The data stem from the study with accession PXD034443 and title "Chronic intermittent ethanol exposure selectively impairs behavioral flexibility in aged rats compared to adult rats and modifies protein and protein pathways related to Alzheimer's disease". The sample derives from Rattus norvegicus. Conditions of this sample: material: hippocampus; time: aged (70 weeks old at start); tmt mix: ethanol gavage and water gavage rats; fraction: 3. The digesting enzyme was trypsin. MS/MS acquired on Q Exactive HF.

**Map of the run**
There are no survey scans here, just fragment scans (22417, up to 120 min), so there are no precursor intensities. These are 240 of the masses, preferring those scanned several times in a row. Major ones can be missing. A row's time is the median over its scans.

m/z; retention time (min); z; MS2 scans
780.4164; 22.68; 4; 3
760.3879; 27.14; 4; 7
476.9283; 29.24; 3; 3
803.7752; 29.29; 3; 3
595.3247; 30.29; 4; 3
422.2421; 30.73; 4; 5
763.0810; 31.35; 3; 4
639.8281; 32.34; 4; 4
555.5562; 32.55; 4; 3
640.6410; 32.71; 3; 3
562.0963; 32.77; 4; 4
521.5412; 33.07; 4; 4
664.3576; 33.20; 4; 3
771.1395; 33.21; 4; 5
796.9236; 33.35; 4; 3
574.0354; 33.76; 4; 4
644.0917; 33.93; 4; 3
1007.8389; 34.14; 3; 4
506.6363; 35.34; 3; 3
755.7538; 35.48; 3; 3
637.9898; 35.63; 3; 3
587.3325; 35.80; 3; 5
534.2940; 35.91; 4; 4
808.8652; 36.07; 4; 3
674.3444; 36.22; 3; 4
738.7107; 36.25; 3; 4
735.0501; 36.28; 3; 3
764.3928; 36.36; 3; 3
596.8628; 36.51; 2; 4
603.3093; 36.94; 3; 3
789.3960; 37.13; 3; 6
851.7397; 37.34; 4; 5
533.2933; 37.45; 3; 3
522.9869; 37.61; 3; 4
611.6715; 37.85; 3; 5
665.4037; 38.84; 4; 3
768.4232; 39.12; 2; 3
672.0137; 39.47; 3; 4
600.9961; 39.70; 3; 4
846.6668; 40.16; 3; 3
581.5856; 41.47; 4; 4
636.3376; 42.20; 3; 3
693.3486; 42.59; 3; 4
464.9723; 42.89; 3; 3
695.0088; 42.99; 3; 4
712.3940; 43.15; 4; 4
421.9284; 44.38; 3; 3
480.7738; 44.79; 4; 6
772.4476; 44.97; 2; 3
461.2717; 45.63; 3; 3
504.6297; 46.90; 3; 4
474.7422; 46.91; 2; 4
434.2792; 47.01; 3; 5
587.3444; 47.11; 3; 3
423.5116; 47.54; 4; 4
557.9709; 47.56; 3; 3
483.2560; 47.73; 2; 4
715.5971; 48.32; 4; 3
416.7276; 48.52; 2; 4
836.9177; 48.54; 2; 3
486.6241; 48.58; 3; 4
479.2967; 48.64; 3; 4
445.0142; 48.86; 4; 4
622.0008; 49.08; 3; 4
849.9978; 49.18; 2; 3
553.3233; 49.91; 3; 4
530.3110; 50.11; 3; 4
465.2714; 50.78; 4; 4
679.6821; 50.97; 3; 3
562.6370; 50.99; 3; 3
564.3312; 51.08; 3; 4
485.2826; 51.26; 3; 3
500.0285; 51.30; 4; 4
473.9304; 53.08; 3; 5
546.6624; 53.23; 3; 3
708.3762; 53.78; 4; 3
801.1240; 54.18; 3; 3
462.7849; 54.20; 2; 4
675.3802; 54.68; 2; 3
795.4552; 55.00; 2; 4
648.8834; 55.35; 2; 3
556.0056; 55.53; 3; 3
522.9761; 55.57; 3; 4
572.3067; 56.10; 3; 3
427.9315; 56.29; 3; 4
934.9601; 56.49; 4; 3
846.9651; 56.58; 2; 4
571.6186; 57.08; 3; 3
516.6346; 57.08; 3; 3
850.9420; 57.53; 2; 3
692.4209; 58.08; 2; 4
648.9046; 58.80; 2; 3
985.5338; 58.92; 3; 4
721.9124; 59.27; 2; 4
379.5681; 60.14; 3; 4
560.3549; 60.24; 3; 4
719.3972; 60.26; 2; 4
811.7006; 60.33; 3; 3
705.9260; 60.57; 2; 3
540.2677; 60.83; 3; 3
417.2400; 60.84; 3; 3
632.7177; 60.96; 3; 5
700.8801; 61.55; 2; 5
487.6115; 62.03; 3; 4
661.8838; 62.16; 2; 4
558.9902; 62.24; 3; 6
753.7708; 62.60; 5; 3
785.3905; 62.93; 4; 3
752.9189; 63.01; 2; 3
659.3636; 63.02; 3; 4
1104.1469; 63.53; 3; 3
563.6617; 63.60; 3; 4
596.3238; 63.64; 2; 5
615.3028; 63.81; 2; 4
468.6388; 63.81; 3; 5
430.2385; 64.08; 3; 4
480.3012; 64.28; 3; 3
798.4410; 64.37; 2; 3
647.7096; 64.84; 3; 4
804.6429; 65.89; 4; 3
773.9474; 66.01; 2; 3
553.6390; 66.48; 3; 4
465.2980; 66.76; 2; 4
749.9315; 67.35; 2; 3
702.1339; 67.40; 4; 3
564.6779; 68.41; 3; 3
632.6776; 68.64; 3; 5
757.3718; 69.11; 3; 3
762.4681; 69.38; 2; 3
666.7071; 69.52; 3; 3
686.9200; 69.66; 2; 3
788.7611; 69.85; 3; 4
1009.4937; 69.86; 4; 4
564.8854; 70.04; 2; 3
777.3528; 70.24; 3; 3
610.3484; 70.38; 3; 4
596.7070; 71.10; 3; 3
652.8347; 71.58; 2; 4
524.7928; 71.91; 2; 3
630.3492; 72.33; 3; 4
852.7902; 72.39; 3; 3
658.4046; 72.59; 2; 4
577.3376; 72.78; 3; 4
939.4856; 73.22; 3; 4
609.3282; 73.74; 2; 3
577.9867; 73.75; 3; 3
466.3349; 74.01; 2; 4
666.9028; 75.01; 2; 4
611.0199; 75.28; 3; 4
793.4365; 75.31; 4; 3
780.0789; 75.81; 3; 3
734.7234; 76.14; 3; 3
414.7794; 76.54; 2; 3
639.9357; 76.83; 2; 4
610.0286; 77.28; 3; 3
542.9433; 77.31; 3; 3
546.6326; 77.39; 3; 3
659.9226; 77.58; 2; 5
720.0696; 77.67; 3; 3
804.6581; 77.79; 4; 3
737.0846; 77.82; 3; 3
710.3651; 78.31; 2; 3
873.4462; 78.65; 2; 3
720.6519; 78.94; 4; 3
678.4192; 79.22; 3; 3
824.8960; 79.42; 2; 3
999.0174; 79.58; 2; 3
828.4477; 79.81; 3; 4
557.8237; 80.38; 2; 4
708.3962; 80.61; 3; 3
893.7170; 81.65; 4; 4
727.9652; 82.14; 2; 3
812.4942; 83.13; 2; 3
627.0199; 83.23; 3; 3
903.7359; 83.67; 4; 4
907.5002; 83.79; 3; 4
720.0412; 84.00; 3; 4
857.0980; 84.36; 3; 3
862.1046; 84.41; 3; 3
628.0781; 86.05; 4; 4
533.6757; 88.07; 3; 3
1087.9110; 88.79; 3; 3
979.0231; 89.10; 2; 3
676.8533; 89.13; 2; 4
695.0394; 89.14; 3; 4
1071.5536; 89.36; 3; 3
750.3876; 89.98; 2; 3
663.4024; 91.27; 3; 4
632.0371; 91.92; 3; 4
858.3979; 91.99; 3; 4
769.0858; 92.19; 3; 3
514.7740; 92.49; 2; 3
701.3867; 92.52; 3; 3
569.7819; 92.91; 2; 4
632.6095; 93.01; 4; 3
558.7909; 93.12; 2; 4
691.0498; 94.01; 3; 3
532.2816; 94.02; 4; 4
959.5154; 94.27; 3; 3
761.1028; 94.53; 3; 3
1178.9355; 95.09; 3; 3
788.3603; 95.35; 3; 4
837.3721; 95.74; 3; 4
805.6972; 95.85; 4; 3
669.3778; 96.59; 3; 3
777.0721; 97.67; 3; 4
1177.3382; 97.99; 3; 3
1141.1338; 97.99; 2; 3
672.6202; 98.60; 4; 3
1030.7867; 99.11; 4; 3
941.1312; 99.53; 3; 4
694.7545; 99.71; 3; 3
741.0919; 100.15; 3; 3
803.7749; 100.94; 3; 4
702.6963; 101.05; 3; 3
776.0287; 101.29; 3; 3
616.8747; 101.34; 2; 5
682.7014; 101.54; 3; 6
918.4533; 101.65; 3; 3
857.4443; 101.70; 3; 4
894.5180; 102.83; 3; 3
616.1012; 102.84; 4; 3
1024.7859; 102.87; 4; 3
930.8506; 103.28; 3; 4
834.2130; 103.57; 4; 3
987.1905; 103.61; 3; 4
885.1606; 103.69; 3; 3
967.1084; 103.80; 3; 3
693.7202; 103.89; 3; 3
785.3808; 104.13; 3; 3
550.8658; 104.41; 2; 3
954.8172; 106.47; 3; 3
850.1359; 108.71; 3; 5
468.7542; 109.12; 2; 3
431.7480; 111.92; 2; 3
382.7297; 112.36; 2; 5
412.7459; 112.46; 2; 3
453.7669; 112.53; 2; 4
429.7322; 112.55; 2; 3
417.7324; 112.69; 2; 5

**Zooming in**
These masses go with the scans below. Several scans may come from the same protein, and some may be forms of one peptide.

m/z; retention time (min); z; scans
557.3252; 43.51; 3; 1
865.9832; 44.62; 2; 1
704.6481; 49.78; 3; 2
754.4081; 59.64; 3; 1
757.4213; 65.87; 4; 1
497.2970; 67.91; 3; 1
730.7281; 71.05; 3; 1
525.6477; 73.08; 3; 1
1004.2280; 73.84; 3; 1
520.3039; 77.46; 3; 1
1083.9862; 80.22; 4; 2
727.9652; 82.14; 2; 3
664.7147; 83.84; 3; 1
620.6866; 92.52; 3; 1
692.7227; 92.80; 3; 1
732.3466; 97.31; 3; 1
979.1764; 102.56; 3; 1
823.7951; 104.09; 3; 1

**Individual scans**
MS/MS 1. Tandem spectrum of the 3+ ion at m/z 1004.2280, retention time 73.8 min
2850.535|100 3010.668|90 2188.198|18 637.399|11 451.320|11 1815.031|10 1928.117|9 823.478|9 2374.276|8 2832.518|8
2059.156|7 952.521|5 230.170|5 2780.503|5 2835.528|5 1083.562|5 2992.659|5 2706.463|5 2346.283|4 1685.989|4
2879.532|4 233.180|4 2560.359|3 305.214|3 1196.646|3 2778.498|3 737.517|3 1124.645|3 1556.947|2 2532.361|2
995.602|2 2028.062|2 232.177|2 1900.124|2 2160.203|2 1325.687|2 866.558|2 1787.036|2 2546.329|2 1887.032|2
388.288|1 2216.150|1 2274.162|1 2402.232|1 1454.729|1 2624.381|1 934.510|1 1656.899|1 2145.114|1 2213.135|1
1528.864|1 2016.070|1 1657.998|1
Annotation:
| m/z | ion |
|---|---|
| 305.214 | tag ion |
| 451.320 | y_1 |
| 637.399 | y_2 |
| 737.517 | b_1 |
| 823.478 | y_3 |
| 866.558 | b_2 |
| 934.510 | y_4-H2O |
| 952.521 | y_4 |
| 995.602 | b_3 |
| 1083.562 | y_5 |
| 1124.645 | b_4 |
| 1196.646 | y_6 |
| 1325.687 | y_7 |
| 1454.729 | y_8 |
| 1556.947 | b_5 |
| 1657.998 | a_6 |
| 1685.989 | b_6 |
| 1787.036 | a_7 |
| 1815.031 | b_7 |
| 1887.032 | y_9 |
| 1900.124 | a_8 |
| 1928.117 | b_8 |
| 2016.070 | y_10 |
| 2059.156 | b_9 |
| 2145.114 | y_11 |
| 2160.203 | a_10 |
| 2188.198 | b_10 |
| 2274.162 | y_12 |
| 2346.283 | a_11 |
| 2374.276 | b_11 |
| 2532.361 | a_12 |
| 2560.359 | b_12 |
| 3010.668 | p |
Match: [TMTpro]-K[TMTpro]EEEK[TMTpro]EELMEWWK[TMTpro]
Probability correct: 0.99
Protein: Carboxypeptidase E (Cpe, P15087)

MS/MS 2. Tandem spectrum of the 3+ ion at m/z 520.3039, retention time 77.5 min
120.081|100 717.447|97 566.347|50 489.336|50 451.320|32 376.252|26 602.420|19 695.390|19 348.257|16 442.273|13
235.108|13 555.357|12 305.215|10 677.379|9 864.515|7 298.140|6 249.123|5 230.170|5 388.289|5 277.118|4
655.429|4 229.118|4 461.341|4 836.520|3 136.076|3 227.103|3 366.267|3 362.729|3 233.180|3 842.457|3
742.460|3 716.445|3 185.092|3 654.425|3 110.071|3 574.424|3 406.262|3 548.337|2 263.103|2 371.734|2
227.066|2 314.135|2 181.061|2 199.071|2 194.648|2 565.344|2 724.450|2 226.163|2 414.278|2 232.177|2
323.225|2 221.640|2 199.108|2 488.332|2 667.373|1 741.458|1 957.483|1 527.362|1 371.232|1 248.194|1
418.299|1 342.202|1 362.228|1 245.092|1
Annotation:
| m/z | ion |
|---|---|
| 120.081 | imm. F |
| 226.163 | y_1++ |
| 229.118 | LD internal |
| 235.108 | DF-CO internal |
| 249.123 | FE-CO internal |
| 263.103 | DF internal |
| 277.118 | FE internal |
| 305.215 | tag ion |
| 342.202 | LLD internal |
| 348.257 | a_1 |
| 376.252 | b_1 |
| 451.320 | y_1 |
| 461.341 | a_2 |
| 489.336 | b_2 |
| 548.337 | y_2-H2O |
| 566.347 | y_2 |
| 574.424 | a_3 |
| 602.420 | b_3 |
| 677.379 | y_3-H2O |
| 695.390 | y_3 |
| 717.447 | b_4 |
| 836.520 | a_5 |
| 842.457 | y_4 |
| 864.515 | b_5 |
| 957.483 | y_5 |
Match: [TMTpro]-ALLDFEDK[TMTpro]
Probability correct: 0.99
Protein: Major vault protein (Mvp, Q62667)

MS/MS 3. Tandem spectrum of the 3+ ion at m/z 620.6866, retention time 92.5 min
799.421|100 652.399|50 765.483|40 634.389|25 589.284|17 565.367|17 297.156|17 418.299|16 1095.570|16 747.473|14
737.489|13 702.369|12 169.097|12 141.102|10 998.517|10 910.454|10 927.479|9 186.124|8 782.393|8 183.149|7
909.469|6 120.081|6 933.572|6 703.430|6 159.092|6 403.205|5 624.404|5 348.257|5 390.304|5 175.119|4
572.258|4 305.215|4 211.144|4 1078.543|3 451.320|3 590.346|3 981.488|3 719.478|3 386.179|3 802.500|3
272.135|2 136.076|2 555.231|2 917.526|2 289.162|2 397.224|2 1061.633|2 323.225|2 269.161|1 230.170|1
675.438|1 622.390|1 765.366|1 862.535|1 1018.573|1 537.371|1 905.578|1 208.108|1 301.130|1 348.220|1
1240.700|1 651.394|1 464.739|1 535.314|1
Annotation:
| m/z | ion |
|---|---|
| 120.081 | imm. F |
| 141.102 | PA-CO internal |
| 159.092 | imm. W |
| 169.097 | PA internal |
| 175.119 | y_1 |
| 183.149 | LP-CO internal |
| 211.144 | LP internal |
| 272.135 | y_2-NH3 |
| 289.162 | y_2 |
| 297.156 | PAQ internal |
| 301.130 | WN internal |
| 305.215 | tag ion |
| 386.179 | y_3-NH3 |
| 390.304 | a_1 |
| 397.224 | PLW internal |
| 403.205 | y_3 |
| 418.299 | b_1 |
| 537.371 | a_2 |
| 565.367 | b_2 |
| 572.258 | y_4-NH3 |
| 589.284 | y_4 |
| 624.404 | a_3 |
| 634.389 | b_3-H2O |
| 652.399 | b_3 |
| 702.369 | y_5 |
| 737.489 | a_4 |
| 747.473 | b_4-H2O |
| 765.483 | b_4 |
| 782.393 | y_6-NH3 |
| 799.421 | y_6 |
| 862.535 | b_5 |
| 905.578 | a_6 |
| 910.454 | y_7-NH3 |
| 927.479 | y_7 |
| 933.572 | b_6 |
| 981.488 | y_8-NH3 |
| 998.517 | y_8 |
| 1061.633 | b_7 |
| 1078.543 | y_9-NH3 |
| 1095.570 | y_9 |
Match: [TMTpro]-LFSLPAQPLWNNR
Probability correct: 0.99
Protein: RAD21 homolog (S. pombe) (Rad21, A0A8I6ANZ0)

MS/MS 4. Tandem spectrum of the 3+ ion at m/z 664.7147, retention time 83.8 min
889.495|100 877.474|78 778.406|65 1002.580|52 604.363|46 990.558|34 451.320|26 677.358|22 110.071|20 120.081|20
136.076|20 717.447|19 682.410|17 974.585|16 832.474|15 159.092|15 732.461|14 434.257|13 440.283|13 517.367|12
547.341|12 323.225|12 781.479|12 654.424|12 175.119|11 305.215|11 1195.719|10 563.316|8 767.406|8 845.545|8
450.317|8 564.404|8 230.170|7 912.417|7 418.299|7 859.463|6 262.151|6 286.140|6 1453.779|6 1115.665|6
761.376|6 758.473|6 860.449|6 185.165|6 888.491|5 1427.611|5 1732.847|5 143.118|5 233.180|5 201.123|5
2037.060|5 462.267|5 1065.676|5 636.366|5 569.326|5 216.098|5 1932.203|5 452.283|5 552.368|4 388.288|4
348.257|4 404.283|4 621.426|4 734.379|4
Annotation:
| m/z | ion |
|---|---|
| 175.119 | y_1 |
| 201.123 | VT internal |
| 216.098 | TN internal |
| 262.151 | y_2 |
| 286.140 | GID internal |
| 305.215 | tag ion |
| 434.257 | b_1 |
| 462.267 | y_4 |
| 547.341 | b_2 |
| 563.316 | y_5 |
| 604.363 | b_3 |
| 677.358 | y_6 |
| 717.447 | b_4 |
| 761.376 | y_7-NH3 |
| 778.406 | y_7 |
| 832.474 | b_5 |
| 859.463 | y_8-H2O |
| 860.449 | y_8-NH3 |
| 877.474 | y_8 |
| 889.495 | b_6 |
| 974.585 | a_7 |
| 990.558 | y_9 |
| 1002.580 | b_7 |
| 1115.665 | b_8 |
Match: [TMTpro]-ELGIDGLIVTNTTVSR
Probability correct: 0.99
Protein: Dihydroorotate dehydrogenase (quinone), mitochondrial (Dhodh, Q63707)

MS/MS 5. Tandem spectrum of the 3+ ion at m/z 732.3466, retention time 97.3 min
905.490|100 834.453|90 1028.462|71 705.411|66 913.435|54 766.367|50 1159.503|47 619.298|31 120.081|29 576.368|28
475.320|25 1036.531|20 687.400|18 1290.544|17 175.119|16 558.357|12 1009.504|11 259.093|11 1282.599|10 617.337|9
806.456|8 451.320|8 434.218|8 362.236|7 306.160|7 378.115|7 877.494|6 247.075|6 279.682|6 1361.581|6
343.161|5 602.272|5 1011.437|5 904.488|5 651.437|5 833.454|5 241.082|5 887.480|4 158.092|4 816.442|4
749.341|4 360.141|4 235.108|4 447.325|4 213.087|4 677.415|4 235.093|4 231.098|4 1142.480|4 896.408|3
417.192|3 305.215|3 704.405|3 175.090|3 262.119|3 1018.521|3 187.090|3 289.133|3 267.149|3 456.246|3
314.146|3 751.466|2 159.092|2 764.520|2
Annotation:
| m/z | ion |
|---|---|
| 120.081 | imm. F |
| 158.092 | y_1-NH3 |
| 175.119 | y_1 |
| 213.087 | TE-H2O internal |
| 231.098 | TE internal |
| 241.082 | EE-H2O internal |
| 247.075 | MD internal |
| 259.093 | EE internal |
| 262.119 | FN internal |
| 289.133 | y_2-NH3 |
| 305.215 | tag ion |
| 306.160 | y_2 |
| 314.146 | NAQ internal |
| 360.141 | TEE internal |
| 362.236 | b_1 |
| 378.115 | MMD internal |
| 417.192 | y_3-NH3 |
| 434.218 | y_3 |
| 447.325 | a_2 |
| 475.320 | b_2 |
| 558.357 | b_3-H2O |
| 576.368 | b_3 |
| 602.272 | y_5-NH3 |
| 619.298 | y_5 |
| 677.415 | a_4 |
| 687.400 | b_4-H2O |
| 705.411 | b_4 |
| 749.341 | y_6-NH3 |
| 766.367 | y_6 |
| 806.456 | a_5 |
| 816.442 | b_5-H2O |
| 834.453 | b_5 |
| 877.494 | a_6 |
| 887.480 | b_6-H2O |
| 896.408 | y_7-NH3 |
| 905.490 | b_6 |
| 913.435 | y_7 |
| 1011.437 | y_8-NH3 |
| 1018.521 | b_7-H2O |
| 1028.462 | y_8 |
| 1036.531 | b_7 |
| 1142.480 | y_9-NH3 |
| 1159.503 | y_9 |
| 1282.599 | b_9 |
| 1290.544 | y_10 |
| 1361.581 | y_11 |
Match: [TMTpro]-GITEEAMMDFFNAQMR
Probability correct: 0.99
Protein: Splicing factor U2AF subunit (U2af2, F2Z3T9)

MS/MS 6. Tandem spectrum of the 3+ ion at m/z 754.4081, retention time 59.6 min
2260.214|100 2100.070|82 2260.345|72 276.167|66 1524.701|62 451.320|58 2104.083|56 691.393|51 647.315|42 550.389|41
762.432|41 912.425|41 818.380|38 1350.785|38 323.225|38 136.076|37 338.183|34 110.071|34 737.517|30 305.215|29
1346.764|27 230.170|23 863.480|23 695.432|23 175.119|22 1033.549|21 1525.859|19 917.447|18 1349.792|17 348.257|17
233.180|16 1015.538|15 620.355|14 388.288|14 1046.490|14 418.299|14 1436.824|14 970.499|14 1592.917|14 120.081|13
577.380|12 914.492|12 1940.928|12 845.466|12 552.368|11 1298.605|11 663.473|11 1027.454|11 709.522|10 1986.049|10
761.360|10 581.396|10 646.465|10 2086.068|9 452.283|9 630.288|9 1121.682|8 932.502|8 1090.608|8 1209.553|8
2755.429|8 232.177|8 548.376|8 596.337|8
Annotation:
| m/z | ion |
|---|---|
| 120.081 | imm. F |
| 175.119 | y_1 |
| 276.167 | y_2 |
| 305.215 | tag ion |
| 709.522 | a_1 |
| 737.517 | b_1 |
| 912.425 | y_8 |
| 1027.454 | y_9 |
| 1121.682 | b_5 |
| 1298.605 | y_12 |
| 1349.792 | b_7 |
| 1436.824 | b_8 |
| 1524.701 | y_14 |
| 1592.917 | b_10 |
| 1986.049 | b_13 |
Match: [TMTpro]-K[TMTpro]PEGTIN[Deamidated]SVGFMDTR
Probability correct: 0.99
Protein: Signal-induced proliferation-associated 1-like protein 1 (Sipa1l1, O35412)

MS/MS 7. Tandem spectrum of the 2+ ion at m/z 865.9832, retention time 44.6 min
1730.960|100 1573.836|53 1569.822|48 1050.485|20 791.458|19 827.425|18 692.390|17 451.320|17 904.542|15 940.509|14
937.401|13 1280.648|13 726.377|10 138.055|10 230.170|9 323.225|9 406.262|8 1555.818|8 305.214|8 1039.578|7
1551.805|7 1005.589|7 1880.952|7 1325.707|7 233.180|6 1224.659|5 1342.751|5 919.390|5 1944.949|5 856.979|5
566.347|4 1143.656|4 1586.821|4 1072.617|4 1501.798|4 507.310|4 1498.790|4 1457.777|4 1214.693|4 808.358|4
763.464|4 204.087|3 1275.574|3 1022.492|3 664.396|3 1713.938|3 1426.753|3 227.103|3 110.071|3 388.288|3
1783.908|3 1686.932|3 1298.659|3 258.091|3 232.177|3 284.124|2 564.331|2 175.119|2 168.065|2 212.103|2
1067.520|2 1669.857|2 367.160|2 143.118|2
Annotation:
| m/z | ion |
|---|---|
| 305.214 | tag ion |
| 406.262 | b_1 |
| 451.320 | y_1 |
| 507.310 | b_2 |
| 564.331 | b_3 |
| 566.347 | y_2 |
| 664.396 | a_4 |
| 692.390 | b_4 |
| 726.377 | y_3 |
| 763.464 | a_5 |
| 791.458 | b_5 |
| 827.425 | y_4 |
| 856.979 | p-H2O++ |
| 904.542 | b_6 |
| 940.509 | y_5 |
| 1005.589 | b_7 |
| 1039.578 | y_6 |
| 1224.659 | y_8 |
| 1280.648 | b_9 |
| 1325.707 | y_9 |
| 1730.960 | p |
Match: [TMTpro]-TTGQVLTC[Carbamidomethyl]DK[TMTpro]
Probability correct: 0.99
Protein: Tumor necrosis factor receptor superfamily member 21 (Tnfrsf21, D3ZF92)

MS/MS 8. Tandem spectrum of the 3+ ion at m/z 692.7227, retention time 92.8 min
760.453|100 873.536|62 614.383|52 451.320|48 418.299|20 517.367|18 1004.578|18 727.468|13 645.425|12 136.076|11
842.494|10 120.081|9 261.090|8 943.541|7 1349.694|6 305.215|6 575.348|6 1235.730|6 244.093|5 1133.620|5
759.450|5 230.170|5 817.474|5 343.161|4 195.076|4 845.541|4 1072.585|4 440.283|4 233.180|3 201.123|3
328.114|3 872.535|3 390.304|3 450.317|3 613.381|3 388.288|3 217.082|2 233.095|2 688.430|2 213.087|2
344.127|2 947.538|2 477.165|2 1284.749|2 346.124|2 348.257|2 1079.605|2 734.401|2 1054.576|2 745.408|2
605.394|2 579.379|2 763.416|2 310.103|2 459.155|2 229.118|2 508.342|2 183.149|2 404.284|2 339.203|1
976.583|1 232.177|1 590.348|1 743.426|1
Annotation:
| m/z | ion |
|---|---|
| 136.076 | imm. Y |
| 201.123 | DL-CO internal |
| 217.082 | TD internal |
| 229.118 | DL internal |
| 233.095 | ME-CO internal |
| 244.093 | QD internal |
| 261.090 | ME internal |
| 305.215 | tag ion |
| 328.114 | ETD-H2O internal |
| 343.161 | VQD internal |
| 346.124 | ETD internal |
| 390.304 | a_1 |
| 418.299 | b_1 |
| 451.320 | y_1 |
| 477.165 | METD internal |
| 517.367 | b_2 |
| 614.383 | y_2 |
| 645.425 | b_3 |
| 727.468 | y_3 |
| 743.426 | b_4-NH3 |
| 760.453 | b_4 |
| 842.494 | y_4 |
| 845.541 | a_5 |
| 873.536 | b_5 |
| 943.541 | y_5 |
| 976.583 | a_6 |
| 1004.578 | b_6 |
| 1054.576 | y_6-H2O |
| 1072.585 | y_6 |
| 1133.620 | b_7 |
| 1349.694 | b_9 |
Match: [TMTpro]-IVQDLMETDLYK[TMTpro]
Probability correct: 0.99
Protein: Mitogen-activated protein kinase 1 (Mapk1, P63086) (or a close relative)

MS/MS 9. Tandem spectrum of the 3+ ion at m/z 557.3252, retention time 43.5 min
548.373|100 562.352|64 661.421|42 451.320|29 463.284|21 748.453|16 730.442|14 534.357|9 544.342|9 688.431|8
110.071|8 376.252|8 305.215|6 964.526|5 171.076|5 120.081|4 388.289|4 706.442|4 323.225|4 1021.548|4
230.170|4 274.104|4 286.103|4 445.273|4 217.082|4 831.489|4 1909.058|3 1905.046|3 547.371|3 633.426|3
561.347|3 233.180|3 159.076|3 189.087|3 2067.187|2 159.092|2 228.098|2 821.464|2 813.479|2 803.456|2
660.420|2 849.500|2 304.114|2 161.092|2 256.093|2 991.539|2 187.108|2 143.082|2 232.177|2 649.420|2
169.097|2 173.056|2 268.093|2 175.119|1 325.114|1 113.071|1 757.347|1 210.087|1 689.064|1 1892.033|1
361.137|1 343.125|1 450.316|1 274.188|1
Annotation:
| m/z | ion |
|---|---|
| 159.076 | GT internal |
| 161.092 | ST-CO internal |
| 169.097 | SV-H2O internal |
| 171.076 | ST-H2O internal |
| 173.056 | DG internal |
| 187.108 | SV internal |
| 189.087 | ST internal |
| 217.082 | TD internal |
| 256.093 | TDG-H2O internal |
| 274.104 | TDG internal |
| 286.103 | STD-H2O internal |
| 304.114 | STD internal |
| 305.215 | tag ion |
| 361.137 | STDG internal |
| 376.252 | b_1 |
| 445.273 | b_2-H2O |
| 451.320 | y_1 |
| 463.284 | b_2 |
| 534.357 | a_3 |
| 544.342 | b_3-H2O |
| 548.373 | y_2 |
| 562.352 | b_3 |
| 633.426 | a_4 |
| 649.420 | y_3 |
| 661.421 | b_4 |
| 688.431 | y_4-H2O |
| 706.442 | y_4 |
| 730.442 | b_5-H2O |
| 748.453 | b_5 |
| 803.456 | y_5-H2O |
| 821.464 | y_5 |
| 831.489 | b_6-H2O |
| 849.500 | b_6 |
| 964.526 | b_7 |
| 991.539 | y_7-H2O |
| 1021.548 | b_8 |
Match: [TMTpro]-ASVVSTDGTPK[TMTpro]
Probability correct: 0.99
Protein: Signal-induced proliferation-associated 1-like protein 1 (Sipa1l1, O35412)

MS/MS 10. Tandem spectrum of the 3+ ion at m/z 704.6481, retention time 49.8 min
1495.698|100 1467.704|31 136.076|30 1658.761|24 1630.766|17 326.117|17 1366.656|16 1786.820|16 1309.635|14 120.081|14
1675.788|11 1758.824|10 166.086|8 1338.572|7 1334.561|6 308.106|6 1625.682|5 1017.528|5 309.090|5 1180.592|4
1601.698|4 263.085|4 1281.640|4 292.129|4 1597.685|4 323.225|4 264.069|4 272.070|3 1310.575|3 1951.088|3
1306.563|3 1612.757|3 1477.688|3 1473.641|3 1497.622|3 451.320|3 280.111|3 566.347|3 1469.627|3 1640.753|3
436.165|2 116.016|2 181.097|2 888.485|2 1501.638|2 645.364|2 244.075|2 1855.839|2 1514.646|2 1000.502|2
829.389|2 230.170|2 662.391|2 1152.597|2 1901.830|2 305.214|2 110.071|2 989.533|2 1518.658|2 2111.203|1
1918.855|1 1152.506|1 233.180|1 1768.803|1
Annotation:
| m/z | ion |
|---|---|
| 120.081 | imm. F |
| 136.076 | imm. Y |
| 166.086 | y_1 |
| 292.129 | YQ internal |
| 305.214 | tag ion |
| 308.106 | y_2-H2O |
| 326.117 | y_2 |
| 436.165 | y_3-H2O |
| 645.364 | b_4-NH3 |
| 662.391 | b_4 |
| 888.485 | b_6 |
| 989.533 | a_7 |
| 1000.502 | b_7-NH3 |
| 1017.528 | b_7 |
| 1152.597 | a_8 |
| 1180.592 | b_8 |
| 1281.640 | a_9 |
| 1309.635 | b_9 |
| 1366.656 | b_10 |
| 1467.704 | a_11 |
| 1477.688 | b_11-H2O |
| 1495.698 | b_11 |
| 1630.766 | a_12 |
| 1640.753 | b_12-H2O |
| 1658.761 | b_12 |
| 1758.824 | a_13 |
| 1768.803 | b_13-H2O |
| 1786.820 | b_13 |
Match: [TMTpro]-SGGRPEEYEGEYQC[Carbamidomethyl]F
Probability correct: 0.99
Protein: Neurofascin (Nfasc, P97685)

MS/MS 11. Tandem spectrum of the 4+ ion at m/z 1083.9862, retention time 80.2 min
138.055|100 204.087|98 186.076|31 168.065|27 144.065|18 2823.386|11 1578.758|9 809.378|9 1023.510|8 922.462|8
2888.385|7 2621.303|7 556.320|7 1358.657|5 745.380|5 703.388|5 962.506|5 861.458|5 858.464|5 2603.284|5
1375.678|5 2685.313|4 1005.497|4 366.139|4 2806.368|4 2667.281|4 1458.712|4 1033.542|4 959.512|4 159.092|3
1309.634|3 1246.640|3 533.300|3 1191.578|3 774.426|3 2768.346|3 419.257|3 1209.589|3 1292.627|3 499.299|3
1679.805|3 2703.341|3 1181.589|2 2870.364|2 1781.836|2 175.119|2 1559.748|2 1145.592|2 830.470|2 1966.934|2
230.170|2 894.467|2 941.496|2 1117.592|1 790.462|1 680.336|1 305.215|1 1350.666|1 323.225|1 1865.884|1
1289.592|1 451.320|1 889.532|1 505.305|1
Annotation:
| m/z | ion |
|---|---|
| 138.055 | HexNAc fragment oxonium |
| 144.065 | HexNAc fragment oxonium |
| 159.092 | imm. W |
| 168.065 | HexNAc-2H2O oxonium |
| 175.119 | y_1 |
| 186.076 | HexNAc-H2O oxonium |
| 204.087 | HexNAc oxonium |
| 305.215 | tag ion |
| 366.139 | HexHexNAc oxonium |
| 419.257 | b_1 |
| 499.299 | y_4 |
| 505.305 | a_2 |
| 533.300 | b_2 |
| 556.320 | y_5 |
| 680.336 | b_3 |
| 703.388 | y_6 |
| 745.380 | b_4-CH4SO |
| 774.426 | y_7 |
| 809.378 | b_4 |
| 858.464 | b_5-CH4SO |
| 861.458 | y_8 |
| 894.467 | a_5 |
| 922.462 | b_5 |
| 959.512 | b_6-CH4SO |
| 962.506 | y_9 |
| 1005.497 | b_6-H2O |
| 1023.510 | b_6 |
| 1033.542 | y_10 |
| 1145.592 | b_7-CH4SO |
| 1181.589 | a_7 |
| 1191.578 | b_7-H2O |
| 1209.589 | b_7 |
| 1246.640 | b_8-CH4SO |
| 1292.627 | b_8-H2O |
| 1358.657 | y_13-NH3 |
| 1375.678 | y_13 |
| 1458.712 | y_14-H2O |
| 2685.313 | Y0 |
| 2888.385 | Y1 |
Match: [TMTpro]-NNM[Oxidation]EITWTPMNATSAFGPNLR plus an N-glycan near 1648 Da; its composition is open
Probability correct: 0.90
Protein: Neurofascin (Nfasc, P97685)

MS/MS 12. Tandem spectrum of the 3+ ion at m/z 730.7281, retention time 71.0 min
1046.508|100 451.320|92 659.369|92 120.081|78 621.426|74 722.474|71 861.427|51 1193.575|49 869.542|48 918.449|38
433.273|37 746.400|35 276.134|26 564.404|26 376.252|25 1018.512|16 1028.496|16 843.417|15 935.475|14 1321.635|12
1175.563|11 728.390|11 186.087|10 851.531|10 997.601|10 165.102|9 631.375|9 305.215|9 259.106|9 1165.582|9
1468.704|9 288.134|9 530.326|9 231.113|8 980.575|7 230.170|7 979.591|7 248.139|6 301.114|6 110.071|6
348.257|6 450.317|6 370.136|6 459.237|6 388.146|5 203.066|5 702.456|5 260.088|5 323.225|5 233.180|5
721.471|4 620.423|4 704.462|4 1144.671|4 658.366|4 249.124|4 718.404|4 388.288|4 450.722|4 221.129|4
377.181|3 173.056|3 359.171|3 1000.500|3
Annotation:
| m/z | ion |
|---|---|
| 120.081 | imm. F |
| 173.056 | DG internal |
| 186.087 | GQ internal |
| 203.066 | SD internal |
| 221.129 | FT-CO internal |
| 231.113 | FT-H2O internal |
| 248.139 | QF-CO internal |
| 249.124 | FT internal |
| 260.088 | SDG internal |
| 276.134 | QF internal |
| 301.114 | DGQ internal |
| 305.215 | tag ion |
| 348.257 | a_1 |
| 359.171 | QFT-H2O internal |
| 376.252 | b_1 |
| 377.181 | QFT internal |
| 388.146 | SDGQ internal |
| 433.273 | b_2 |
| 451.320 | y_1 |
| 530.326 | b_3 |
| 564.404 | y_2 |
| 621.426 | y_3 |
| 631.375 | a_4 |
| 659.369 | b_4 |
| 704.462 | y_4-H2O |
| 718.404 | a_5 |
| 722.474 | y_4 |
| 728.390 | b_5-H2O |
| 746.400 | b_5 |
| 843.417 | b_6-H2O |
| 851.531 | y_5-H2O |
| 861.427 | b_6 |
| 869.542 | y_5 |
| 918.449 | b_7 |
| 979.591 | y_6-H2O |
| 980.575 | y_6-NH3 |
| 997.601 | y_6 |
| 1018.512 | a_8 |
| 1028.496 | b_8-H2O |
| 1046.508 | b_8 |
| 1144.671 | y_7 |
| 1165.582 | a_9 |
| 1175.563 | b_9-H2O |
| 1193.575 | b_9 |
| 1321.635 | b_10 |
| 1468.704 | b_11 |
Match: [TMTpro]-AGPESDGQFQFTGIK[TMTpro]
Probability correct: 0.99
Protein: ATP synthase F(0) complex subunit k, mitochondrial (Atp5mk, Q9JJW3)

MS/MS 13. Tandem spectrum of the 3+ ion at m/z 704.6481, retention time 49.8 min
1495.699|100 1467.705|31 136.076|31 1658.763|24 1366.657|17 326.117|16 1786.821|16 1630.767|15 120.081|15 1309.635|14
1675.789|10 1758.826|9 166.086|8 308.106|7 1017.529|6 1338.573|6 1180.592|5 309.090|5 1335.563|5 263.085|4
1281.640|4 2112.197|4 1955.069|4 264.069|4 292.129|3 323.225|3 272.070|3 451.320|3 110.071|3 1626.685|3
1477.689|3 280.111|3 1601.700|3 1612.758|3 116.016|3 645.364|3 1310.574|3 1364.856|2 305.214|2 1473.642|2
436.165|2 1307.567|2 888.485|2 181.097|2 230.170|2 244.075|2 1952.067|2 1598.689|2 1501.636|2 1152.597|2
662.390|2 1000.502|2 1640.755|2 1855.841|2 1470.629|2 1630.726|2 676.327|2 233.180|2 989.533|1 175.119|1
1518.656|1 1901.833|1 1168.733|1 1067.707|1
Same precursor as scan 10 and at about the same time. Shared peaks include scan 10's b_8, b_9, b_10, b_11, b_12, b_13, y_1 and y_2.
Annotation:
| m/z | ion |
|---|---|
| 120.081 | imm. F |
| 136.076 | imm. Y |
| 166.086 | y_1 |
| 292.129 | YQ internal |
| 305.214 | tag ion |
| 308.106 | y_2-H2O |
| 326.117 | y_2 |
| 436.165 | y_3-H2O |
| 645.364 | b_4-NH3 |
| 662.390 | b_4 |
| 888.485 | b_6 |
| 989.533 | a_7 |
| 1000.502 | b_7-NH3 |
| 1017.529 | b_7 |
| 1152.597 | a_8 |
| 1180.592 | b_8 |
| 1281.640 | a_9 |
| 1309.635 | b_9 |
| 1366.657 | b_10 |
| 1467.705 | a_11 |
| 1477.689 | b_11-H2O |
| 1495.699 | b_11 |
| 1630.767 | a_12 |
| 1640.755 | b_12-H2O |
| 1658.763 | b_12 |
| 1758.826 | a_13 |
| 1786.821 | b_13 |
Match: [TMTpro]-SGGRPEEYEGEYQC[Carbamidomethyl]F
Probability correct: 0.99
Protein: Neurofascin (Nfasc, P97685)

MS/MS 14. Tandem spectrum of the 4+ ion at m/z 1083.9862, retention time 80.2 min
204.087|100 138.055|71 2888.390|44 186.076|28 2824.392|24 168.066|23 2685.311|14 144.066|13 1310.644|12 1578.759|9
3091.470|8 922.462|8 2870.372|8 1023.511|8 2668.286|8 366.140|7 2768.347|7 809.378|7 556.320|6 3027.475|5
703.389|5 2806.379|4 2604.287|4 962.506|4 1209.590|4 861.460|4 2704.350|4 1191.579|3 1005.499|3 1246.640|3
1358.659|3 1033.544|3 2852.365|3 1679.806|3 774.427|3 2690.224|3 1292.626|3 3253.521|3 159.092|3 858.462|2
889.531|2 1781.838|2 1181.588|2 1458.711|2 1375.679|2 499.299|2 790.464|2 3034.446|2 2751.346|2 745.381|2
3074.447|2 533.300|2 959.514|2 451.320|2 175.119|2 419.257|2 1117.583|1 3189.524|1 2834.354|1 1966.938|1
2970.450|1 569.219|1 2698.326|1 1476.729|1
Annotation:
| m/z | ion |
|---|---|
| 138.055 | HexNAc fragment oxonium |
| 144.066 | HexNAc fragment oxonium |
| 159.092 | imm. W |
| 168.066 | HexNAc-2H2O oxonium |
| 175.119 | y_1 |
| 186.076 | HexNAc-H2O oxonium |
| 204.087 | HexNAc oxonium |
| 366.140 | HexHexNAc oxonium |
| 419.257 | b_1 |
| 499.299 | y_4 |
| 533.300 | b_2 |
| 556.320 | y_5 |
| 703.389 | y_6 |
| 745.381 | b_4-CH4SO |
| 774.427 | y_7 |
| 809.378 | b_4 |
| 858.462 | b_5-CH4SO |
| 861.460 | y_8 |
| 922.462 | b_5 |
| 959.514 | b_6-CH4SO |
| 962.506 | y_9 |
| 1005.499 | b_6-H2O |
| 1023.511 | b_6 |
| 1033.544 | y_10 |
| 1181.588 | a_7 |
| 1191.579 | b_7-H2O |
| 1209.590 | b_7 |
| 1246.640 | b_8-CH4SO |
| 1292.626 | b_8-H2O |
| 1310.644 | b_8 |
| 1358.659 | y_13-NH3 |
| 1375.679 | y_13 |
| 1458.711 | y_14-H2O |
| 1476.729 | y_14 |
| 2685.311 | Y0 |
| 2888.390 | Y1 |
| 3034.446 | Y1+Fuc |
| 3091.470 | Y2 |
| 3253.521 | Y3 |
Match: [TMTpro]-NNM[Oxidation]EITWTPMN[Glycan:HexNAc5Hex3Fuc1]ATSAFGPNLR
Probability correct: 0.90
Protein: Neurofascin (Nfasc, P97685)

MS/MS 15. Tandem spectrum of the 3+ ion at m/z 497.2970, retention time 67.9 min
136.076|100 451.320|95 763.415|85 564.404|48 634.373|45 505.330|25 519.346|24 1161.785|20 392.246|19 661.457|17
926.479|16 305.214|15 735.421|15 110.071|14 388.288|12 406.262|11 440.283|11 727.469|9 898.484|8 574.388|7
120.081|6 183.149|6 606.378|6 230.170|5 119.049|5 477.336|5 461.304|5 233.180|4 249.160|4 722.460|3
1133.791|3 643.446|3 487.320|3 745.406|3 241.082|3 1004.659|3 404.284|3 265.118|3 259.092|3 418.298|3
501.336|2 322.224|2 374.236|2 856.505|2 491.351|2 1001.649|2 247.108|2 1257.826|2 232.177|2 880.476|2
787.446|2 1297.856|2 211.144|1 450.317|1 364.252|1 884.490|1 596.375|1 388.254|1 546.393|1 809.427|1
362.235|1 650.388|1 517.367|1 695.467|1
Annotation:
| m/z | ion |
|---|---|
| 136.076 | imm. Y |
| 241.082 | EE-H2O internal |
| 259.092 | EE internal |
| 305.214 | tag ion |
| 364.252 | a_1 |
| 392.246 | b_1 |
| 451.320 | y_1 |
| 477.336 | a_2 |
| 487.320 | b_2-H2O |
| 505.330 | b_2 |
| 546.393 | y_2-H2O |
| 564.404 | y_2 |
| 606.378 | a_3 |
| 634.373 | b_3 |
| 727.469 | y_3 |
| 735.421 | a_4 |
| 745.406 | b_4-H2O |
| 763.415 | b_4 |
| 856.505 | y_4 |
| 898.484 | a_5 |
| 926.479 | b_5 |
Match: [TMTpro]-SIEEYLK[TMTpro]
Probability correct: 0.90
Alternatives: [TMTpro]-SLEEYIK[TMTpro] 0.10
Protein: RAS protein activator like 2 (Rasal2, A0A8I6ABU3)

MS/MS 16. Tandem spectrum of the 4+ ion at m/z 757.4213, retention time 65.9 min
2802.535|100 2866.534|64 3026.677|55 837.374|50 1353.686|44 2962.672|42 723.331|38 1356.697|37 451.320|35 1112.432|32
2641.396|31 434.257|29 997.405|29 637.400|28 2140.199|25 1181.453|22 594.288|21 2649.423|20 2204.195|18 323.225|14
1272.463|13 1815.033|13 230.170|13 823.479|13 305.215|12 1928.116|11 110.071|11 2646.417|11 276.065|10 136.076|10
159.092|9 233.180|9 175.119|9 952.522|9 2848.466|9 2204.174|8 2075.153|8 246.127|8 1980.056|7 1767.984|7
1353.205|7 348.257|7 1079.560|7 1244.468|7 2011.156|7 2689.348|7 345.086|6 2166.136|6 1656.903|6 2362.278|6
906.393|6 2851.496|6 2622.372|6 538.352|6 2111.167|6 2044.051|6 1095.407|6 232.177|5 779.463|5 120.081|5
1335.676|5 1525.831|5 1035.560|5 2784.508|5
Relative to scan 1, the neutral mass is about 15.99 Da heavier. Recurring here: that scan's b_7, b_8, y_1, y_2, y_3 and y_4. Shifted by that mass: that scan's b_9 to 2075.153, b_10 to 2204.195.
Annotation:
| m/z | ion |
|---|---|
| 159.092 | imm. W |
| 305.215 | tag ion |
| 451.320 | y_1 |
| 637.400 | y_2 |
| 823.479 | y_3 |
| 952.522 | y_4 |
| 1035.560 | y_5-CH4SO |
| 1815.033 | b_7 |
| 1928.116 | b_8 |
| 2011.156 | b_9-CH4SO |
| 2075.153 | b_9 |
| 2140.199 | b_10-CH4SO |
| 2204.195 | b_10 |
| 3026.677 | p |
Match: [TMTpro]-K[TMTpro]EEEK[TMTpro]EELM[Oxidation]EWWK[TMTpro]
Probability correct: 0.85
Protein: Carboxypeptidase E (Cpe, P15087)

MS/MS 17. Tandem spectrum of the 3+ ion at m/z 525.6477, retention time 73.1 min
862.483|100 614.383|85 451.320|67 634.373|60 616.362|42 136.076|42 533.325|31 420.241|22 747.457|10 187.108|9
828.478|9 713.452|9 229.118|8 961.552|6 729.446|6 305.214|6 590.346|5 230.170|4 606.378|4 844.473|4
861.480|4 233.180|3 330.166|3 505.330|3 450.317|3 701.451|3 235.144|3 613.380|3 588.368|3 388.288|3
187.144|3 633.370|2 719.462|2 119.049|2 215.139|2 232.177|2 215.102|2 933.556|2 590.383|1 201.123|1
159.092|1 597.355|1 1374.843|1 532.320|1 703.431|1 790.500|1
Annotation:
| m/z | ion |
|---|---|
| 136.076 | imm. Y |
| 187.108 | DV-CO internal |
| 187.144 | LT-CO internal |
| 201.123 | LD-CO internal |
| 215.102 | DV internal |
| 215.139 | LT internal |
| 229.118 | LD internal |
| 305.214 | tag ion |
| 330.166 | TLD internal |
| 420.241 | b_1 |
| 451.320 | y_1 |
| 505.330 | a_2 |
| 533.325 | b_2 |
| 597.355 | y_2-NH3 |
| 606.378 | a_3 |
| 614.383 | y_2 |
| 616.362 | b_3-H2O |
| 634.373 | b_3 |
| 713.452 | y_3 |
| 719.462 | a_4 |
| 729.446 | b_4-H2O |
| 747.457 | b_4 |
| 828.478 | y_4 |
| 844.473 | b_5-H2O |
| 862.483 | b_5 |
| 933.556 | a_6 |
| 961.552 | b_6 |
Match: [TMTpro]-DLTLDVYK[TMTpro]
Probability correct: 0.99
Protein: ATP-binding cassette, subfamily A (ABC1), member 8a (Abca8a, D3ZCF8)

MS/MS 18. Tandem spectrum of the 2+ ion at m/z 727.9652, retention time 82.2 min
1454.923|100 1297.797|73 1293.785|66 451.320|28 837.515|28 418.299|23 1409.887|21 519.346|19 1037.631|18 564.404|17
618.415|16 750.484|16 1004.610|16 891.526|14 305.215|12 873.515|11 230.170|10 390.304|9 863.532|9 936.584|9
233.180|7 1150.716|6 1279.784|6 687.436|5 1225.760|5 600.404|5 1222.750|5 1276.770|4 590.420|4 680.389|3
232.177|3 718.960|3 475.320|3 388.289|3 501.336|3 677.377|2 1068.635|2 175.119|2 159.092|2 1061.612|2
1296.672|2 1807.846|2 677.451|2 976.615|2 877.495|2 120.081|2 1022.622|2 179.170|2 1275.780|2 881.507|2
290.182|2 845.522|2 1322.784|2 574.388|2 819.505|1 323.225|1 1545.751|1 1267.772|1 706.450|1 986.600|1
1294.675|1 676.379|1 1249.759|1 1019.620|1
Annotation:
| m/z | ion |
|---|---|
| 159.092 | imm. W |
| 305.215 | tag ion |
| 390.304 | a_1 |
| 418.299 | b_1 |
| 451.320 | y_1 |
| 501.336 | b_2-H2O |
| 519.346 | b_2 |
| 564.404 | y_2 |
| 590.420 | a_3 |
| 600.404 | b_3-H2O |
| 618.415 | b_3 |
| 687.436 | b_4-H2O |
| 718.960 | p-H2O++ |
| 750.484 | y_3 |
| 819.505 | y_4-H2O |
| 837.515 | y_4 |
| 863.532 | a_5 |
| 873.515 | b_5-H2O |
| 891.526 | b_5 |
| 936.584 | y_5 |
| 976.615 | a_6 |
| 986.600 | b_6-H2O |
| 1004.610 | b_6 |
| 1019.620 | y_6-H2O |
| 1037.631 | y_6 |
| 1454.923 | p |
Match: [TMTpro]-LTVSWLK[TMTpro]
Probability correct: 0.60
Alternatives: [TMTpro]-ITVSWLK[TMTpro] 0.40
Protein: Neurofascin (Nfasc, P97685)

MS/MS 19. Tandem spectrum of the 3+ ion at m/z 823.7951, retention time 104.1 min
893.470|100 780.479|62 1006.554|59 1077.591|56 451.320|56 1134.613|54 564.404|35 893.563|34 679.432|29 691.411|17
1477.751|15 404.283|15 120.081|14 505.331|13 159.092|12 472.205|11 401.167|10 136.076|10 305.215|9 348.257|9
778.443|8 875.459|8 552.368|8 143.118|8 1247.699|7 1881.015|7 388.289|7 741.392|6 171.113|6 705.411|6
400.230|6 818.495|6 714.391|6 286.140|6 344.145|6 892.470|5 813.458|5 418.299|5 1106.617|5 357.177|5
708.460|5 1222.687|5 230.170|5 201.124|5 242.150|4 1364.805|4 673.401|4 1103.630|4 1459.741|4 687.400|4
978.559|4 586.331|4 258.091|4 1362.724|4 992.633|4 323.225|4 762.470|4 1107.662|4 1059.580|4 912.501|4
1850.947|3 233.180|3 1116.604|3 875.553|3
Annotation:
| m/z | ion |
|---|---|
| 143.118 | GL-CO internal |
| 159.092 | imm. W |
| 171.113 | GL internal |
| 242.150 | IAG internal |
| 286.140 | GLD internal |
| 305.215 | tag ion |
| 344.145 | LDD internal |
| 357.177 | DIAG internal |
| 401.167 | GLDD internal |
| 404.283 | b_1 |
| 451.320 | y_1 |
| 505.331 | b_2 |
| 564.404 | y_2 |
| 673.401 | b_3-H2O |
| 679.432 | y_3 |
| 691.411 | b_3 |
| 762.470 | y_4-H2O |
| 778.443 | b_4 |
| 780.479 | y_4 |
| 875.459 | b_5-H2O |
| 875.553 | y_5-H2O |
| 893.470 | b_5 |
| 893.563 | y_5 |
| 978.559 | a_6 |
| 992.633 | y_6 |
| 1006.554 | b_6 |
| 1059.580 | b_7-H2O |
| 1077.591 | b_7 |
| 1106.617 | a_8 |
| 1107.662 | y_7 |
| 1116.604 | b_8-H2O |
| 1134.613 | b_8 |
| 1222.687 | y_8 |
| 1247.699 | b_9 |
| 1362.724 | b_10 |
| 1459.741 | b_11-H2O |
| 1477.751 | b_11 |
Match: [TMTpro]-VTWSDIAGLDDVITDLK[TMTpro]
Probability correct: 0.99
Protein: Outer mitochondrial transmembrane helix translocase (Atad1, Q505J9)

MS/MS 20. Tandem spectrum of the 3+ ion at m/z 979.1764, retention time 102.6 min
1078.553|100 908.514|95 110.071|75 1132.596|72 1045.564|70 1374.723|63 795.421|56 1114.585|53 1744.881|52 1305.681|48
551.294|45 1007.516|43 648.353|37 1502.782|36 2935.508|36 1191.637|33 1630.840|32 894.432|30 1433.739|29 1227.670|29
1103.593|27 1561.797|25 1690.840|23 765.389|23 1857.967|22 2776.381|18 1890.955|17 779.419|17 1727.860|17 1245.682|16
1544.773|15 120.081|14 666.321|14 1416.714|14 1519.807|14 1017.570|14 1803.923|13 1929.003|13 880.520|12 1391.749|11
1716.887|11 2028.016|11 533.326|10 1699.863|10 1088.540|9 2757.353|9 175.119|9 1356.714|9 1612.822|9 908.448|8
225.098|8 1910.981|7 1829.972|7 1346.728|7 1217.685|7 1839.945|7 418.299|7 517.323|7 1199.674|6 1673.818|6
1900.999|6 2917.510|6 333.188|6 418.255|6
Annotation:
| m/z | ion |
|---|---|
| 110.071 | imm. H |
| 120.081 | imm. F |
| 175.119 | y_1 |
| 225.098 | HS internal |
| 333.188 | y_3 |
| 418.299 | b_1 |
| 533.326 | b_2 |
| 551.294 | y_5 |
| 648.353 | b_3 |
| 666.321 | y_6 |
| 765.389 | y_7 |
| 795.421 | b_4 |
| 894.432 | y_8 |
| 908.514 | b_5 |
| 1007.516 | y_9 |
| 1017.570 | a_6 |
| 1045.564 | b_6 |
| 1078.553 | y_10 |
| 1114.585 | b_7-H2O |
| 1132.596 | b_7 |
| 1191.637 | y_11 |
| 1217.685 | a_8 |
| 1227.670 | b_8-H2O |
| 1245.682 | b_8 |
| 1305.681 | y_12 |
| 1346.728 | a_9 |
| 1356.714 | b_9-H2O |
| 1374.723 | b_9 |
| 1416.714 | y_13-NH3 |
| 1433.739 | y_13 |
| 1502.782 | b_10 |
| 1544.773 | y_14-NH3 |
| 1561.797 | y_14 |
| 1612.822 | b_11-H2O |
| 1630.840 | b_11 |
| 1673.818 | y_15-NH3 |
| 1690.840 | y_15 |
| 1716.887 | a_12 |
| 1727.860 | b_12-NH3 |
| 1744.881 | b_12 |
| 1803.923 | y_16 |
| 1829.972 | a_13 |
| 1839.945 | b_13-H2O |
| 1857.967 | b_13 |
| 1890.955 | y_17 |
| 1900.999 | a_14 |
| 1910.981 | b_14-H2O |
| 1929.003 | b_14 |
| 2028.016 | y_18 |
| 2935.508 | p |
Match: [TMTpro]-IDDFLHSLEQQNIALEVDAFGTR
Probability correct: 0.99
Protein: ATP-binding cassette, subfamily A (ABC1), member 8a (Abca8a, D3ZCF8)

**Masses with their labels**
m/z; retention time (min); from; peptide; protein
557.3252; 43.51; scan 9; [TMTpro]-ASVVSTDGTPK[TMTpro]; Sipa1l1
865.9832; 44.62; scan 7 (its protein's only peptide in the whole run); [TMTpro]-TTGQVLTC[Carbamidomethyl]DK[TMTpro]; Tnfrsf21 (rests on one peptide)
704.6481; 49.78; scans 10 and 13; [TMTpro]-SGGRPEEYEGEYQC[Carbamidomethyl]F; Nfasc
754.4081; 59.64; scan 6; [TMTpro]-K[TMTpro]PEGTIN[Deamidated]SVGFMDTR; Sipa1l1
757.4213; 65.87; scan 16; [TMTpro]-K[TMTpro]EEEK[TMTpro]EELM[Oxidation]EWWK[TMTpro]; Cpe
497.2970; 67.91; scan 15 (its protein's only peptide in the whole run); [TMTpro]-SIEEYLK[TMTpro]; Rasal2 (rests on one peptide)
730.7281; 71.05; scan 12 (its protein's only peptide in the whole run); [TMTpro]-AGPESDGQFQFTGIK[TMTpro]; Atp5mk (rests on one peptide)
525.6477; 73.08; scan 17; [TMTpro]-DLTLDVYK[TMTpro]; Abca8a
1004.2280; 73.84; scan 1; [TMTpro]-K[TMTpro]EEEK[TMTpro]EELMEWWK[TMTpro]; Cpe
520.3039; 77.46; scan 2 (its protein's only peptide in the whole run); [TMTpro]-ALLDFEDK[TMTpro]; Mvp (rests on one peptide)
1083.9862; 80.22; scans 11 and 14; [TMTpro]-NNM[Oxidation]EITWTPMNATSAFGPNLR with an N-glycan of about 1648 Da, composition not settled; Nfasc
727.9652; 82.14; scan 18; [TMTpro]-LTVSWLK[TMTpro] (I or L uncertain); Nfasc
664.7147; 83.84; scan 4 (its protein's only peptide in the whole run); [TMTpro]-ELGIDGLIVTNTTVSR; Dhodh (rests on one peptide)
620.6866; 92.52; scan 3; [TMTpro]-LFSLPAQPLWNNR; Rad21
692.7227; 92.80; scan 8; [TMTpro]-IVQDLMETDLYK[TMTpro]; Mapk1 (or a close relative)
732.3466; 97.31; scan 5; [TMTpro]-GITEEAMMDFFNAQMR; U2af2
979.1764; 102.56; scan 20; [TMTpro]-IDDFLHSLEQQNIALEVDAFGTR; Abca8a
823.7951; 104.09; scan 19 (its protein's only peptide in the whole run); [TMTpro]-VTWSDIAGLDDVITDLK[TMTpro]; Atad1 (rests on one peptide)

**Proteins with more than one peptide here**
- Scans 6 and 9: 2 peptides of Signal-induced proliferation-associated 1-like protein 1 (Sipa1l1, O35412). These scans cover residues 18-28 and 1507-1521 of its 1822 residues.
- Scans 10, 11, 13, 14 and 18: 3 peptides of Neurofascin (Nfasc, P97685). These scans cover residues 105-119, 553-559 and 742-762 of its 1240 residues.
- Scans 17 and 20: 2 peptides of ATP-binding cassette, subfamily A (ABC1), member 8a (Abca8a, D3ZCF8). These scans cover residues 507-514 and 927-949 of its 1624 residues.